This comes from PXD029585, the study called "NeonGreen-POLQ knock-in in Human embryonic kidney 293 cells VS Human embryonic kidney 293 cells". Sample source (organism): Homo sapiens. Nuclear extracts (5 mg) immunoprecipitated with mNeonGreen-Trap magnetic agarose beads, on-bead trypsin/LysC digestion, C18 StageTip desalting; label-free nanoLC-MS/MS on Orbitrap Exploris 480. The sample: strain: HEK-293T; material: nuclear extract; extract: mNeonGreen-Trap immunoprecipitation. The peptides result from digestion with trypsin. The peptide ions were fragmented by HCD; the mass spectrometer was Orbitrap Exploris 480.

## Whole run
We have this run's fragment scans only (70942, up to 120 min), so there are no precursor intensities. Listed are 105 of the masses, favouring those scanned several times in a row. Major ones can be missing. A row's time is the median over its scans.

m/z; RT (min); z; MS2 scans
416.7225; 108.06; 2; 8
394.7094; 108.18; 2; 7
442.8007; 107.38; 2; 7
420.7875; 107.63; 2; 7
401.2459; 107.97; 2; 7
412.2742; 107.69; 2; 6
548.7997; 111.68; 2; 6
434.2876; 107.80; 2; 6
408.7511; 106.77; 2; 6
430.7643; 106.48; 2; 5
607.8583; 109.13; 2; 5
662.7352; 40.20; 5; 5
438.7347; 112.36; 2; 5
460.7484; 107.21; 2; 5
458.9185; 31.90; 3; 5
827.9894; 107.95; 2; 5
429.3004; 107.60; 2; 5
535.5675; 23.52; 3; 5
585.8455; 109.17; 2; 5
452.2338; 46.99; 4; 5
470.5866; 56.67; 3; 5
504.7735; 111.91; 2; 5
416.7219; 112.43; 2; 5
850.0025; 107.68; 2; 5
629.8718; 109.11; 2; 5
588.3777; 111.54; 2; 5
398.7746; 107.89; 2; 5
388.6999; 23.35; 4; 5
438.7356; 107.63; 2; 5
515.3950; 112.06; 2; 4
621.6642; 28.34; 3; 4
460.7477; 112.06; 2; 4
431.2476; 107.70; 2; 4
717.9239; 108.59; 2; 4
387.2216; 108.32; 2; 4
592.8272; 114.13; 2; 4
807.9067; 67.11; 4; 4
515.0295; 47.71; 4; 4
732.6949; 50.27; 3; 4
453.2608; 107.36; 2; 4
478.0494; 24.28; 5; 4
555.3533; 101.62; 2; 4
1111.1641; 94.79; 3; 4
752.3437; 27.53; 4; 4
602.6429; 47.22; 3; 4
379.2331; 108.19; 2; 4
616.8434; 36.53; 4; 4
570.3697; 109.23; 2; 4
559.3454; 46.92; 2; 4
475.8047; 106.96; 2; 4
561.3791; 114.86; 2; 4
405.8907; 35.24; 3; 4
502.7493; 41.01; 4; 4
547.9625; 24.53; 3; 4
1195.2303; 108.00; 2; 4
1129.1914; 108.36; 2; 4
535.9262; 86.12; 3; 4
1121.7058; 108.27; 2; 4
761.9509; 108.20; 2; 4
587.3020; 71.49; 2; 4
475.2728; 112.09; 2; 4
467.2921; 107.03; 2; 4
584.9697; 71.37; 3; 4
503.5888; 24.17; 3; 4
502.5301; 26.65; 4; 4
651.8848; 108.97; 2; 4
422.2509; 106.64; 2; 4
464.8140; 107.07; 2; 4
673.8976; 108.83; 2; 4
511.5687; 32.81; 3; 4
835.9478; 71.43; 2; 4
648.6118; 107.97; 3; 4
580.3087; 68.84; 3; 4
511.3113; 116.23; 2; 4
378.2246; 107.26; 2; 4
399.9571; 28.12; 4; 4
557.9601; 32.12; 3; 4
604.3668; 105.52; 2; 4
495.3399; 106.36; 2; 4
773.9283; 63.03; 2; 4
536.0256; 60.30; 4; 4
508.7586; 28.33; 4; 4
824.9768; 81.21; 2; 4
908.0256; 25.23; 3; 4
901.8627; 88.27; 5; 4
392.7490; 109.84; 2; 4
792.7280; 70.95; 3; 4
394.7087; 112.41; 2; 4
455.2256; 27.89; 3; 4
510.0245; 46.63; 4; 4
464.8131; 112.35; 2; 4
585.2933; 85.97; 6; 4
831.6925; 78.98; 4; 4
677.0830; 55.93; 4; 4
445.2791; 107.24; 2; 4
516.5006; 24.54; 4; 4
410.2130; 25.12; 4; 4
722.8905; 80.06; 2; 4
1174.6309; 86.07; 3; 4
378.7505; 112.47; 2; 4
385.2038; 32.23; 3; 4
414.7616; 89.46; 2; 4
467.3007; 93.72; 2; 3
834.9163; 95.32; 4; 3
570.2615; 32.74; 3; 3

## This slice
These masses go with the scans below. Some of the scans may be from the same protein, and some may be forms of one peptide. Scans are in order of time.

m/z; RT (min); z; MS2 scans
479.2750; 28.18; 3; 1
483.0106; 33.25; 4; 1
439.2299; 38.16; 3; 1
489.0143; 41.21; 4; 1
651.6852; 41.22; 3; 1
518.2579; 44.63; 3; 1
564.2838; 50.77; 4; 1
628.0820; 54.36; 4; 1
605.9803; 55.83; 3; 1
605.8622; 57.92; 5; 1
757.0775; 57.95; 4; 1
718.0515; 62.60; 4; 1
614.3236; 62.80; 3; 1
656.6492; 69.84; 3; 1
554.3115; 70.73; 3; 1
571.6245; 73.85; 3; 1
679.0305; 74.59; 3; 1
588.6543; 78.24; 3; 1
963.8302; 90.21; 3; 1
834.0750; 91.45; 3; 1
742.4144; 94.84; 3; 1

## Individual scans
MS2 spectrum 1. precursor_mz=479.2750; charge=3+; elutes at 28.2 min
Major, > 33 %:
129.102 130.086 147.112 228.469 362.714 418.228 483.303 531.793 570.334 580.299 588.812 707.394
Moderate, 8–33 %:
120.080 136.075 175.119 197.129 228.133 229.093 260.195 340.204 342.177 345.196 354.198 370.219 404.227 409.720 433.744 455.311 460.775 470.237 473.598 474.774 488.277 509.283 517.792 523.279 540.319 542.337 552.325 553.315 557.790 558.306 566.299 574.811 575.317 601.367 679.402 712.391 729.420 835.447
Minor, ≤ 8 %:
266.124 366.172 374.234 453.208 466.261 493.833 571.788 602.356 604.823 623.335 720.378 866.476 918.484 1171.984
Peaks accounted for: y1 +K 147.112; y2 +I 260.195; y3 +N 374.234; y4 +N 488.277; y5 +L 601.367; y6 +Q 729.420; y7 +H 866.476; y7 2+ 433.744; b3 +RVN 370.219; b4 +L 483.303; b5 +S 570.334; b6 +H 707.394; b6 2+ 354.198; b7 +Q 835.447; b7 2+ 418.228; b8 2+ +L 474.774; b9 2+ +N 531.793; b10 2+ +N 588.812; y1-H2O 129.102; y1-NH3 130.086; y6-NH3 712.391; b2-NH3 2+ 120.080; b5-H2O 552.325; b5-NH3 553.315; b6-H2O 2+ 345.196; b7-NH3 2+ 409.720; b8-NH3 2+ 466.261; b9-NH3 2+ 523.279; b10-NH3 2+ 580.299; a5 542.337; a6 679.402; precursor-NH3 3+ 473.598; internal-NL 228.133; internal-NN 229.093; internal-HQ 266.124; internal-LNN 342.177; internal-QLNN 470.237
Best candidate: RVNLSHQLNNIK
Assignment confidence: confident

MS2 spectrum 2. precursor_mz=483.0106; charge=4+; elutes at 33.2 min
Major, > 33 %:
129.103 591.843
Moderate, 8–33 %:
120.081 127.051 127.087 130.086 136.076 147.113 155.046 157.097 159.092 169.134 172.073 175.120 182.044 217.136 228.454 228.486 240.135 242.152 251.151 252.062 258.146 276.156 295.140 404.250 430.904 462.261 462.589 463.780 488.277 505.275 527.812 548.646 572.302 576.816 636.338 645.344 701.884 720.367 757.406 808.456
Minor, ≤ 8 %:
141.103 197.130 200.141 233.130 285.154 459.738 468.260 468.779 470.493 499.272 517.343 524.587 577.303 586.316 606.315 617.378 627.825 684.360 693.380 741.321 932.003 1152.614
Peaks accounted for: y1 +K 147.113; y2 +E 276.156; y3 +K 404.250; y4 +L 517.343; y6 3+ +SF 251.151; y7 +G 808.456; y8 2+ +K 468.779; y10 +TD 1152.614; y10 2+ 576.816; y11 2+ +H 645.344; y12 2+ +L 701.884; y12 3+ 468.260; y14 3+ +LQ 548.646; b2 +NG 172.073; y1-H2O 129.103; y1-NH3 130.086; y2-H2O 258.146; y11-H2O 2+ 636.338; y12-NH3 2+ 693.380; y13-NH3 2+ 757.406; b2-NH3 155.046; internal-GNL 285.154; Imm-F 120.081
Best candidate: NGNLQLHTDKGSFLKEK
Assignment confidence: confident

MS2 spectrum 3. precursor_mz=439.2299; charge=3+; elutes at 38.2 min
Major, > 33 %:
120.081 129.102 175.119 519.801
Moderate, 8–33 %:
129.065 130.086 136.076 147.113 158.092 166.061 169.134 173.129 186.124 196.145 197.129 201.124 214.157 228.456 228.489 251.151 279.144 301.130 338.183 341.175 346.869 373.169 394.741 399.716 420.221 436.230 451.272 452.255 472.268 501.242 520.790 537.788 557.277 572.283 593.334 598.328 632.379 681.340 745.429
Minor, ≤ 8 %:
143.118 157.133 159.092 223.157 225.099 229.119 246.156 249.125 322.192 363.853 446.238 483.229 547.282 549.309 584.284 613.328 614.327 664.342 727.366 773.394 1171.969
Peaks accounted for: y1 +R 175.119; y2 +A 246.156; y4 +SS 420.221; y5 +H 557.277; y5 2+ 279.144; y8 2+ +AGL 399.716; y1-NH3 158.092; b4-NH3 501.242; a2 214.157; internal-LHS 338.183; Imm-F 120.081
Best candidate: QLFEAGLHSSAR
Assignment confidence: fairly confident

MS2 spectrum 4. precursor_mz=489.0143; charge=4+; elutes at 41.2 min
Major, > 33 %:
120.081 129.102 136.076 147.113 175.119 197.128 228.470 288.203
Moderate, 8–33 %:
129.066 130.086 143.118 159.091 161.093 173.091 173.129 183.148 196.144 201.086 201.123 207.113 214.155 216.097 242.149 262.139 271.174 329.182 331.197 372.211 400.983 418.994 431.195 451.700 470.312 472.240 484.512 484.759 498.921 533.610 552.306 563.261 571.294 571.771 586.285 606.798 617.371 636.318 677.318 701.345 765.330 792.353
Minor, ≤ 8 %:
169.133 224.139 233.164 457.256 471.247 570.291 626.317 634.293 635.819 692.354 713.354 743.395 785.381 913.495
Peaks accounted for: y1 +K 147.113; y2 +D 262.139; y5 +HQV 626.317; y6 +S 713.354; y10 2+ 571.771; y11 2+ +K 635.819; y12 2+ +L 692.354; y14 3+ +SQ 533.610; y15 3+ +L 571.294; b2 +QI 242.149; y1-H2O 129.102; y1-NH3 130.086; y4-H2O 471.247; y4-NH3 472.240; y10-NH3 2+ 563.261; b2-H2O 224.139; b5-H2O 552.306; a2 214.155; precursor-H2O 4+ 484.512; precursor-NH3 4+ 484.759; internal-LSQ 329.182; y11 2+ isotope 636.318
Best candidate: QILSQLKEATQSHQVDK
Assignment confidence: confident

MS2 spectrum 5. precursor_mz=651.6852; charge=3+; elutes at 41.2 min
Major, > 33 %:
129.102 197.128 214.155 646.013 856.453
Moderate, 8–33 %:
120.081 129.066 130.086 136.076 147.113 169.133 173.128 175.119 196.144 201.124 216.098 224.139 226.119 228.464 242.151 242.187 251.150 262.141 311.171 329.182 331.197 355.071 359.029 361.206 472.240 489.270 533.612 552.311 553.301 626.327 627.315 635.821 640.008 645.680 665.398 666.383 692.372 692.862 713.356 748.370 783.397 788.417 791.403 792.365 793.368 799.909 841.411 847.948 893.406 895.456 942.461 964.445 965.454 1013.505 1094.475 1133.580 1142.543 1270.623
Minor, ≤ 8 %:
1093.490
Same neutral mass as scan 4, in a different charge state and at about the same time. The peaks in common include that scan's b2, y1, y2, y5, y6, y11 2+ and y14 3+.
Peaks accounted for: y1 +K 147.113; y2 +D 262.141; y3 +V 361.206; y4 +Q 489.270; y5 +H 626.327; y6 +S 713.356; y7 +Q 841.411; y8 +T 942.461; y9 +A 1013.505; y10 +E 1142.543; y11 +K 1270.623; y11 2+ 635.821; y12 2+ +L 692.372; y14 2+ +SQ 799.909; y14 3+ 533.612; y15 2+ +L 856.453; b2 +QI 242.151; y1-H2O 129.102; y1-NH3 130.086; y4-NH3 472.240; y11-NH3 2+ 627.315; y14-NH3 2+ 791.403; y15-NH3 2+ 847.948; b2-H2O 224.139; b5-H2O 552.311; b5-NH3 553.301; b6-H2O 665.398; b6-NH3 666.383; b14-NH3 2+ 788.417; b16-NH3 2+ 895.456; a2 214.155; precursor-H2O 3+ 645.680; precursor-NH3 3+ 646.013; internal-LS-CO 173.128; internal-LS 201.124; internal-SQ 216.098; internal-LK 242.187; internal-LSQ-H2O 311.171; internal-LSQ 329.182
Best candidate: QILSQLKEATQSHQVDK
Assignment confidence: confident

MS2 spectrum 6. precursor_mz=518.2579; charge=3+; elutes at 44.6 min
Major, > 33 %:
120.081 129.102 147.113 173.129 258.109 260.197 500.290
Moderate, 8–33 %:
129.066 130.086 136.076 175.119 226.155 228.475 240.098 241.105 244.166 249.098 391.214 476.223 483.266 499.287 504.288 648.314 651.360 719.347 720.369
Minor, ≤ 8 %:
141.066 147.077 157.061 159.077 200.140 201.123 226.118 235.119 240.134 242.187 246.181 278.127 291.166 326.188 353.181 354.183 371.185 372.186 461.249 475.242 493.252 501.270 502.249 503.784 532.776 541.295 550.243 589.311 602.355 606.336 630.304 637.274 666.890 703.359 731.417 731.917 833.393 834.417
Peaks accounted for: y1 +R 175.119; y2 +C 278.127; y3 +L 391.214; y5 +EQ 648.314; y6 +A 719.347; y7 +N 833.393; b4 493.252; b5 +L 606.336; b6 +N 720.369; b7 +N 834.417; y4-NH3 502.249; y5-H2O 630.304; b2-NH3 249.098; b4-H2O 475.242; b4-NH3 476.223; b5-NH3 589.311; b6-NH3 703.359
Best candidate: QHLNLNNAEQLCR
Assignment confidence: confident

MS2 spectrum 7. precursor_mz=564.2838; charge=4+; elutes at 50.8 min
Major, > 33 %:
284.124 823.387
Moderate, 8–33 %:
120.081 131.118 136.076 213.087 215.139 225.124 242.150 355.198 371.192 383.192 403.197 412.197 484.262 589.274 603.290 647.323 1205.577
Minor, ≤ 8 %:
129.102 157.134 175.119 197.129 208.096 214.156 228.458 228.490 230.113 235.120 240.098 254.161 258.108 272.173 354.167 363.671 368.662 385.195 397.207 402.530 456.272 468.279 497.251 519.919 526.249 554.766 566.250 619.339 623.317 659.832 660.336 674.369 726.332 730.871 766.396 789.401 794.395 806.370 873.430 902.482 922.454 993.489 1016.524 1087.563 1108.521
Peaks accounted for: y1 +R 175.119; y5 674.369; y6 +D 789.401; y7 +L 902.482; y8 +N 1016.524; y9 +A 1087.563; y11 2+ +SA 623.317; y13 2+ +SQ 730.871; b3 +RNN 385.195; b4 +V 484.262; b5 +Y 647.323; b6 +F 794.395; a6 766.396; Imm-F 120.081; Imm-Y 136.076
Best candidate: RNNVYFSQSAANLDNAWKR
Assignment confidence: confident

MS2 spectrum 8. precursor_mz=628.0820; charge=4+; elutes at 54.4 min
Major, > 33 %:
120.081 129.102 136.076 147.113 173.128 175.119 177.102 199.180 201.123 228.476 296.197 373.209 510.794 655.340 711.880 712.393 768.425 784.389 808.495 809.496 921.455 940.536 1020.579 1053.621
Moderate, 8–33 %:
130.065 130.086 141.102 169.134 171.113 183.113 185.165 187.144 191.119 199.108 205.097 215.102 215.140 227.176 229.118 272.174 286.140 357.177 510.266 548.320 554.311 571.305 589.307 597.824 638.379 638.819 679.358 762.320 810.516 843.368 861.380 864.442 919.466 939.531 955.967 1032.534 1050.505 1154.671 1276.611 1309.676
Peaks accounted for: y1 +K 147.113; y3 +PE 373.209; y4 +H 510.266; y9 1020.579; y9 2+ 510.794; y10 2+ +S 554.311; y11 2+ +S 597.824; y12 +D 1309.676; y12 2+ 655.340; y13 2+ +I 711.880; y14 2+ +I 768.425; b2 +LS 201.123; b7 762.320; b8 +V 861.380; y1-H2O 129.102; y1-NH3 130.086; y11-NH3 2+ 589.307; b2-H2O 183.113; b8-H2O 843.368; a2 173.128; internal-SPT 286.140; internal-SPTA 357.177
Best candidate: LSETEDSVIIIDSSPTALKHPEK
Assignment confidence: confident

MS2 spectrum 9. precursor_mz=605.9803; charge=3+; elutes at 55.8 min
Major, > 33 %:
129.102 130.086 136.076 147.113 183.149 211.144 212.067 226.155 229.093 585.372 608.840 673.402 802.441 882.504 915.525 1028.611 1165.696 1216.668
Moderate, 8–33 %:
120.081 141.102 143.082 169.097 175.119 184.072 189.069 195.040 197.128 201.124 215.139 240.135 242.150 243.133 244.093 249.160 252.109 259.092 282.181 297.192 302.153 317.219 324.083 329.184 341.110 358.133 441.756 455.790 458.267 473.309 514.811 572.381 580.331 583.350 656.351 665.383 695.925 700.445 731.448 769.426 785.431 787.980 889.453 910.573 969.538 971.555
Peaks accounted for: y1 +K 147.113; y3 +GI 317.219; y6 +NNK 673.402; y7 +E 802.441; y8 +L 915.525; y8 2+ 458.267; y9 +L 1028.611; y9 2+ 514.811; y10 2+ +M 580.331; y11 +G 1216.668; y11 2+ 608.840; y12 2+ +I 665.383; b2 +NN 229.093; b3 +E 358.133; y1-H2O 129.102; y1-NH3 130.086; b2-NH3 212.067; b3-NH3 341.110; internal-IGM 302.153
Best candidate: NNEEIGMLLENNKGIK
Assignment confidence: confident

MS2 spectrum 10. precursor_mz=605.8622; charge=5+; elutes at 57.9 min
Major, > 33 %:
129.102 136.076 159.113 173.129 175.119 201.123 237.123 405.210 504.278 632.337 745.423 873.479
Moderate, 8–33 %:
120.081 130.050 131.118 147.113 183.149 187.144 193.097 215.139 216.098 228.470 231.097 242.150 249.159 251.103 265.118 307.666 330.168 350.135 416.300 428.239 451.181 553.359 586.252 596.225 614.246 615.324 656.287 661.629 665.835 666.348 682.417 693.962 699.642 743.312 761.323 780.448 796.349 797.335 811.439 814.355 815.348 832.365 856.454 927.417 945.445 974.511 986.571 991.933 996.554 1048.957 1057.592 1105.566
Peaks accounted for: y1 +R 175.119; y3 +LK 416.300; y4 +H 553.359; y6 +EE 811.439; y7 +Y 974.511; y8 +M 1105.566; y15 2+ 927.417; y16 2+ +E 991.933; y16 3+ 661.629; y17 2+ +N 1048.957; y17 3+ 699.642; b2 +TY 265.118; b4 +AD 451.181; b5 +Y 614.246; a2 237.123; a5 586.252; internal-YAD 350.135; Imm-Y 136.076
Best candidate: TYADYESVNECM[Oxidation]E[Dehydrated]GVCKMYEEHLKR
Assignment confidence: tentative
Lower-ranked matches: TYADYESVNECME[Dehydrated]GVCKM[Oxidation]YEEHLKR, doubtful
The site of the modification is ambiguous.

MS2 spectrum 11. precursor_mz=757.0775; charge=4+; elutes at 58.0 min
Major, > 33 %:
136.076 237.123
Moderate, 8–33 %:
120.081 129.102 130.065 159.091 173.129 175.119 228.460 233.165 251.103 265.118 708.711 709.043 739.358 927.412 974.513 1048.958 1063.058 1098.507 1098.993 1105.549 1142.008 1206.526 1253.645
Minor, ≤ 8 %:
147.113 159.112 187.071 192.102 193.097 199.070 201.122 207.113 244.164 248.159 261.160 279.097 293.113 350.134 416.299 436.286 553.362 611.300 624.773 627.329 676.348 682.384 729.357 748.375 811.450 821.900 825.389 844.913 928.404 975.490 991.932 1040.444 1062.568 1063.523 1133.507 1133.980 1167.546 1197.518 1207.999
Peaks accounted for: y1 +R 175.119; y3 +LK 416.299; y4 +H 553.362; y6 +EE 811.450; y7 +Y 974.513; y8 +M 1105.549; y15 2+ 927.412; y16 2+ +E 991.932; y17 2+ +N 1048.958; y18 2+ +V 1098.507; y19 2+ +S 1142.008; y20 2+ +E 1206.526; b2 +TY 265.118; y17-NH3 2+ 1040.444; y19-NH3 2+ 1133.507; y20-H2O 2+ 1197.518; a2 237.123; internal-AD 187.071; internal-DY-CO 251.103; internal-DY 279.097; internal-YE 293.113; internal-YAD 350.134; Imm-Y 136.076
Best candidate: TYADYESVNECM[Oxidation]E[Dehydrated]GVCKMYEEHLKR
Assignment confidence: leaning
Lower-ranked matches: TYADYESVNE[Dehydrated]CM[Oxidation]EGVCKMYEEHLKR, doubtful
The site of the modification is ambiguous.

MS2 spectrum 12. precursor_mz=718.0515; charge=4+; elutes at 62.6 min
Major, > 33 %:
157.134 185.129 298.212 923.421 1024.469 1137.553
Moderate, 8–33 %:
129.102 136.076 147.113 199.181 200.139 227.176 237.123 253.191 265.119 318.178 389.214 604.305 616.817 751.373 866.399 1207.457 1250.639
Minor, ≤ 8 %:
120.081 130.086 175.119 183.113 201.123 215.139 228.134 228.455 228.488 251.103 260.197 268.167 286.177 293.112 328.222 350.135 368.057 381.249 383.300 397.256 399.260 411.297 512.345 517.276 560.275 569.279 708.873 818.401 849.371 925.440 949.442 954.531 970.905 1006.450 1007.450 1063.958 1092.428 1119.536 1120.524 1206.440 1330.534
Peaks accounted for: y1 +K 147.113; y2 +L 260.197; y3 +H 397.256; y6 +YEE 818.401; y7 +M 949.442; y16 2+ 970.905; y18 2+ +SV 1063.958; b2 +TY 265.119; y1-H2O 129.102; y1-NH3 130.086; a2 237.123; Imm-Y 136.076
Best candidate: TYADYESVNECM[Oxidation]E[Dehydrated]GVCKMYEEHLK
Assignment confidence: doubtful
Lower-ranked matches: TYADYESVNE[Dehydrated]CM[Oxidation]EGVCKMYEEHLK, doubtful
The site of the modification is ambiguous.

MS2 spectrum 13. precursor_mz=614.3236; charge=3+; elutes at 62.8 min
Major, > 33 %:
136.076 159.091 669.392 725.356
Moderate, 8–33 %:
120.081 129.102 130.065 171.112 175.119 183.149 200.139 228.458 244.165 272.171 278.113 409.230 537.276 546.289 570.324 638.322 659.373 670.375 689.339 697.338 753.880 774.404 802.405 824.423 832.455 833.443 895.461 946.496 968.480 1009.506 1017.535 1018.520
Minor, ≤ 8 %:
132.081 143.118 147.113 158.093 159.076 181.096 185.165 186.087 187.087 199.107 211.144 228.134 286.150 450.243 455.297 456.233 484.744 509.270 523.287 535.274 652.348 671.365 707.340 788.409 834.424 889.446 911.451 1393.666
Peaks accounted for: y1 +R 175.119; y3 +FQ 450.243; y4 +S 537.276; y5 +T 638.322; y6 +S 725.356; y7 +V 824.423; y8 +A 895.461; y9 +N 1009.506; b2 +KA 200.139; b5 +AAL 455.297; b6 +D 570.324; b7 +V 669.392; b8 +Y 832.455; b9 +N 946.496; b10 +A 1017.535; b10 2+ 509.270; y1-NH3 158.093; y2-NH3 286.150; y6-H2O 707.340; internal-AV-CO 143.118; internal-AV 171.112; internal-NA 186.087; internal-YN 278.113; Imm-F 120.081; Imm-Y 136.076
Best candidate: KAAALDVYNAVSTSFQR
Assignment confidence: confident

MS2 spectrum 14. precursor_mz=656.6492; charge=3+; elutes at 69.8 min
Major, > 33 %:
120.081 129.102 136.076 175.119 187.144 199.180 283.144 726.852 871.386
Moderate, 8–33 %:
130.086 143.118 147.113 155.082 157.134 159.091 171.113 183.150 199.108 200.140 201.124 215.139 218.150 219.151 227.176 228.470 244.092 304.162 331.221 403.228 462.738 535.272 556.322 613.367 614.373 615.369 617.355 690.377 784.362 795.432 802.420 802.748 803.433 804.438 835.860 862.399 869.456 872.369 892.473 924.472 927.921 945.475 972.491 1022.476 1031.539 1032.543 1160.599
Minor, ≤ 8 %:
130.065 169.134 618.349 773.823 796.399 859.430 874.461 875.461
Peaks accounted for: y1 +R 175.119; y2 +R 331.221; y7 924.472; y7 2+ 462.738; y12 2+ 726.852; y13 2+ +D 784.362; y14 2+ +C 835.860; y15 2+ +A 871.386; y16 2+ +L 927.921; b2 +LL 227.176; y8-NH3 1022.476; a2 199.180; Imm-F 120.081
Best candidate: LLACDGNEIDTMFVDRR
Assignment confidence: confident

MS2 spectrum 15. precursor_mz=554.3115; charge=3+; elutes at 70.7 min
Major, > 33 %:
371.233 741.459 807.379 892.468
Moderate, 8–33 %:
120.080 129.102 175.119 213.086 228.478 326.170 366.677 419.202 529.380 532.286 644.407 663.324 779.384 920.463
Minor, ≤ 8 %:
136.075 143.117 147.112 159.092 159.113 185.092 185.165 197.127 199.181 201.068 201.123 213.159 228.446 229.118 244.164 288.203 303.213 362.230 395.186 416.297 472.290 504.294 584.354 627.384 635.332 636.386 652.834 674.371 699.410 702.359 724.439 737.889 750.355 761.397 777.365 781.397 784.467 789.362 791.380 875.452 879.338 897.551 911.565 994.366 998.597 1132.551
Peaks accounted for: y1 +R 175.119; y2 +K 303.213; y3 +L 416.297; y4 +L 529.380; y5 +D 644.407; y6 +P 741.459; y6 2+ 371.233; y8 +GL 911.565; y9 +S 998.597; b3 +RDF 419.202; b4 +L 532.286; b5 +M 663.324; b6 +S 750.355; b7 +G 807.379; b8 +L 920.463; b10 +PD 1132.551; y5-NH3 627.384; y6-NH3 724.439; y6-H2O 2+ 362.230; b6-H2O 2+ 366.677; b7-H2O 789.362; b7-H2O 2+ 395.186; a4 504.294; a5 635.332; a7 779.384; a8 892.468; internal-PD-CO 185.092; internal-DL-CO 201.123; internal-PD 213.086; internal-DL 229.118; internal-LPD 326.170; Imm-F 120.080
Best candidate: RDFLMSGLPDLLKR
Assignment confidence: confident

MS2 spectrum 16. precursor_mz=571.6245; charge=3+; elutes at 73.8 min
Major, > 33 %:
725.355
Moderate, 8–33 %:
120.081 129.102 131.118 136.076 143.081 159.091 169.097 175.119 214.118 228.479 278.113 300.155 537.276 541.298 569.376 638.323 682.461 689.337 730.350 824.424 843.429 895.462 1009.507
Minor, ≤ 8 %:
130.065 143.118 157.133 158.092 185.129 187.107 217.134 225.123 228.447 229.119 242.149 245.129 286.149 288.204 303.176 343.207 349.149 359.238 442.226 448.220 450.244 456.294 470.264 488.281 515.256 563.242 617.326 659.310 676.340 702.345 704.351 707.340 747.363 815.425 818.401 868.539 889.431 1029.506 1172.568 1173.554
Relative to scan 13, the neutral mass is about 128.10 Da lighter. Shared peaks include scan 13's y1, y3, y4, y5, y6, y7, y8 and y9. Moved by the same mass: scan 13's b6 to 442.226 (b5 here), b7 to 541.298 (b6 here), b8 to 704.351 (b7 here), b9 to 818.401 (b8 here), b10 to 889.431 (b9 here).
Peaks accounted for: y1 +R 175.119; y2 +Q 303.176; y3 +F 450.244; y4 +S 537.276; y5 +T 638.323; y6 +S 725.355; y7 +V 824.424; y8 +A 895.462; y9 +N 1009.507; y10 +Y 1172.568; b2 +AA 143.081; b3 +A 214.118; b5 +LD 442.226; b6 +V 541.298; b7 +Y 704.351; b8 +N 818.401; b9 +A 889.431; y1-NH3 158.092; y2-NH3 286.149; y6-H2O 707.340; internal-AL-CO 157.133; internal-VS-H2O 169.097; internal-AL 185.129; internal-VS 187.107; internal-LD 229.119; internal-YN 278.113; internal-ALD 300.155; internal-YNA 349.149; internal-VYNA 448.220; Imm-F 120.081; Imm-Y 136.076
Best candidate: AAALDVYNAVSTSFQR
Assignment confidence: confident

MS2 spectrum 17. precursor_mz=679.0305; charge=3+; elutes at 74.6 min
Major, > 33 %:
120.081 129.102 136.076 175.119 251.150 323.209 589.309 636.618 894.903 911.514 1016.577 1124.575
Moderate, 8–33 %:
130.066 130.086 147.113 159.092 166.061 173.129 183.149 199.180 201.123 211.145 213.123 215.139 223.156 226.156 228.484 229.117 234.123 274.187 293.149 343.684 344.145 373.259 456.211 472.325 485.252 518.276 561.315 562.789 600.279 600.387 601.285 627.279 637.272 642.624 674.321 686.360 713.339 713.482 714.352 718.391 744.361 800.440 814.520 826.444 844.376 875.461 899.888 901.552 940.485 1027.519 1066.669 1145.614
Peaks accounted for: y1 +R 175.119; y3 +YF 485.252; y4 +D 600.279; y6 +IL 826.444; y7 +N 940.485; y8 +S 1027.519; y9 +P 1124.575; y9 2+ 562.789; b4 518.276; b5 +A 589.309; b6 +P 686.360; b6 2+ 343.684; b8 +PK 911.514; a5 561.315; internal-PPK 323.209; Imm-F 120.081; Imm-Y 136.076
Best candidate: DRVFAPPKPSNILDYFR
Assignment confidence: confident

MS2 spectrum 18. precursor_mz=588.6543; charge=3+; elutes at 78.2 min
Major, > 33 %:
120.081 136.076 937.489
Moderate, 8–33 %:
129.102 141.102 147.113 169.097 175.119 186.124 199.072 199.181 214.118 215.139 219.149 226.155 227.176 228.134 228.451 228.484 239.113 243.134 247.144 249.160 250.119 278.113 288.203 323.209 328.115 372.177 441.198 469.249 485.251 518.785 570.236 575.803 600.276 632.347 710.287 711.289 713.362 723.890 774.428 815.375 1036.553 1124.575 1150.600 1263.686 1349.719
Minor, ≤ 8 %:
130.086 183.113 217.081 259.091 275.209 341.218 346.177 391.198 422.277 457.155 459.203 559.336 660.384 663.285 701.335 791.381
Against scan 17, the neutral mass is about 271.13 Da lighter. Shared peaks include scan 17's y1, y3, y4 and y9. Shifted by that mass: that scan's b4 to 247.144 (b2 here).
Peaks accounted for: y1 +R 175.119; y3 +YF 485.251; y4 +D 600.276; y5 +L 713.362; y9 1124.575; y11 +PK 1349.719; y12 2+ +P 723.890; b2 +VF 247.144; a2 219.149; internal-PPK 323.209; internal-NIL 341.218; Imm-F 120.081; Imm-Y 136.076
Best candidate: VFAPPKPSNILDYFR
Assignment confidence: confident

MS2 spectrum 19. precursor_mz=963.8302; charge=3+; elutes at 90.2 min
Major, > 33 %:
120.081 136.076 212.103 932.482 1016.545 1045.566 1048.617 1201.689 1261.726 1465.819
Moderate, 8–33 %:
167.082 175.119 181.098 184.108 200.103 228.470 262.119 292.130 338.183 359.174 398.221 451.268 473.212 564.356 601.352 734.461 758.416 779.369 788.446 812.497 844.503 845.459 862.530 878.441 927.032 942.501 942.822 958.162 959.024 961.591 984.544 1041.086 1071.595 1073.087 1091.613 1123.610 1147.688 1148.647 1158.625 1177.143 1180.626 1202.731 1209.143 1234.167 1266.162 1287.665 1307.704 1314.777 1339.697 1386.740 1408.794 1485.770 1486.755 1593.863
Peaks accounted for: y14 2+ 758.416; b3 +FLH 398.221; b12 1485.770; y12-H2O 1287.665; y17-NH3 2+ 932.482; Imm-F 120.081; Imm-Y 136.076
Best candidate: FLHYFEGIHLDIPKETVNTLAADFP selected as M+2
Assignment confidence: tentative

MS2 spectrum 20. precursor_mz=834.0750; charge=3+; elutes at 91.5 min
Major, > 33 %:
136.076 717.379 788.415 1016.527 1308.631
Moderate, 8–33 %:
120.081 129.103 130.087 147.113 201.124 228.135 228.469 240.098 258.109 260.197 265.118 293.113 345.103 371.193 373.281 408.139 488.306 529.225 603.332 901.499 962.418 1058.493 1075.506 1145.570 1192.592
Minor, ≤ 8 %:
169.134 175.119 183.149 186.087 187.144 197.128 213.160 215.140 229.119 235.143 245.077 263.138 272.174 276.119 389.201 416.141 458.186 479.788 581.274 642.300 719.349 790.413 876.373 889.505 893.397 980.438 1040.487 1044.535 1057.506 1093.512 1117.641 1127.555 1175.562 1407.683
Peaks accounted for: y1 +K 147.113; y2 +L 260.197; y3 +L 373.281; y3 2+ 187.144; y4 +D 488.306; y5 +D 603.332; y6 +N 717.379; y7 +A 788.415; y8 +I 901.499; y9 +D 1016.527; y10 +E 1145.570; y11 +Y 1308.631; b3 +SST 276.119; b4 +L 389.201; b8 893.397; b9 +S 980.438; b10 +L 1093.512; b11 +V 1192.592; y1-H2O 129.103; y1-NH3 130.087; y10-H2O 1127.555; b3-H2O 258.109; b4-H2O 371.193; b8-NH3 876.373; b9-H2O 962.418; b10-H2O 1075.506; b11-NH3 1175.562; internal-AN 186.087; internal-TL-H2O 197.128; internal-SL 201.124; internal-LV 213.160; internal-TL 215.140; internal-DI 229.119; internal-VY-CO 235.143; internal-ED 245.077; internal-VY 263.138; internal-YE-CO 265.118; internal-YE 293.113; internal-NDD 345.103; internal-YED 408.139; internal-ANDD 416.141; internal-NDDL 458.186; Imm-F 120.081; Imm-Y 136.076
Best candidate: SSTLFNNESLVYEDIANDDLLK
Assignment confidence: confident

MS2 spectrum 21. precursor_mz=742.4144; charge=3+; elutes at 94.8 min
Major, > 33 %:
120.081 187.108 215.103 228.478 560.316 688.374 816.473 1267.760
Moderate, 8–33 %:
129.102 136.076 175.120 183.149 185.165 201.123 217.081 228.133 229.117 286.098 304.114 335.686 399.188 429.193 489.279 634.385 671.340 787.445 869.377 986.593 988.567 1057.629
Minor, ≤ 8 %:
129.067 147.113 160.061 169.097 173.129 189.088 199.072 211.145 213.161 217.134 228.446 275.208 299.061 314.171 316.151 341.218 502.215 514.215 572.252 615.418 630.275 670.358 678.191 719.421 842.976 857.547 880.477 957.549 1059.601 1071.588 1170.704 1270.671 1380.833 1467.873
Peaks accounted for: y1 +K 147.113; y2 +K 275.208; y5 +NLL 615.418; y7 +EL 857.547; y8 +E 986.593; y9 +A 1057.629; y10 +L 1170.704; y11 +P 1267.760; y11 2+ 634.385; y12 +L 1380.833; y13 +S 1467.873; b2 +DV 215.103; b3 +V 314.171; b4 +D 429.193; y1-H2O 129.102; a2 187.108; internal-SES 304.114; internal-DLS 316.151; internal-LNL 341.218
Best candidate: DVVDLSESLPLAEELNLLKK
Assignment confidence: confident

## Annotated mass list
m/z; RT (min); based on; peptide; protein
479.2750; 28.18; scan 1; RVNLSHQLNNIK; ATAD5
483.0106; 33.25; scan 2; NGNLQLHTDKGSFLKEK; ATAD5
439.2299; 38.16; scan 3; QLFEAGLHSSAR; JARID2
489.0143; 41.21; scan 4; QILSQLKEATQSHQVDK; ATAD5
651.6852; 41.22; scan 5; QILSQLKEATQSHQVDK; ATAD5
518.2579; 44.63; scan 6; QHLNLNNAEQLCR; ABHD16A
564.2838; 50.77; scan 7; RNNVYFSQSAANLDNAWKR; ATAD5
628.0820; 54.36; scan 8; LSETEDSVIIIDSSPTALKHPEK; ATAD5
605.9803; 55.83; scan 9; NNEEIGMLLENNKGIK; ATAD5
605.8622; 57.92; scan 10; TYADYESVNECM[Oxidation]E[Dehydrated]GVCKMYEEHLKR (uncertain); ERH, if the peptide is right
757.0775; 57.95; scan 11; TYADYESVNECM[Oxidation]E[Dehydrated]GVCKMYEEHLKR (uncertain); ERH, if the peptide is right
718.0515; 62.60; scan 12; TYADYESVNECM[Oxidation]E[Dehydrated]GVCKMYEEHLK (only a guess); ERH, if the peptide is right
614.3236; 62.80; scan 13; KAAALDVYNAVSTSFQR; ATAD5
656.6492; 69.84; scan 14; LLACDGNEIDTMFVDRR; ABHD16A
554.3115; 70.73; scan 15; RDFLMSGLPDLLKR; ATAD5
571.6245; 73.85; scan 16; AAALDVYNAVSTSFQR; ATAD5
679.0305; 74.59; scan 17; DRVFAPPKPSNILDYFR; ATAD5
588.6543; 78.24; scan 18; VFAPPKPSNILDYFR; ATAD5
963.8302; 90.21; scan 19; FLHYFEGIHLDIPKETVNTLAADFP selected as M+2 (uncertain); ATAD5, if the peptide is right
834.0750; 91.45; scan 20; SSTLFNNESLVYEDIANDDLLK; ATAD5
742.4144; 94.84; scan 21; DVVDLSESLPLAEELNLLKK; ATAD5

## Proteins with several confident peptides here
- Scans 1, 2, 4, 5, 7, 8, 9, 13, 15, 16, 17, 18, 20 and 21: 13 peptides of ATPase family AAA domain-containing protein 5 (ATAD5, Q96QE3). These scans cover residues 51-67, 116-127, 212-231, 458-474, 530-551, 743-765, 835-848, 853-869, 1166-1182, 1249-1264 and 1753-1771 of its 1844 residues. Scan 19 may belong here too.
- Scans 6 and 14: 2 peptides of Phosphatidylserine lipase ABHD16A (ABHD16A, O95870). These scans cover residues 255-271 and 405-417 of its 558 residues.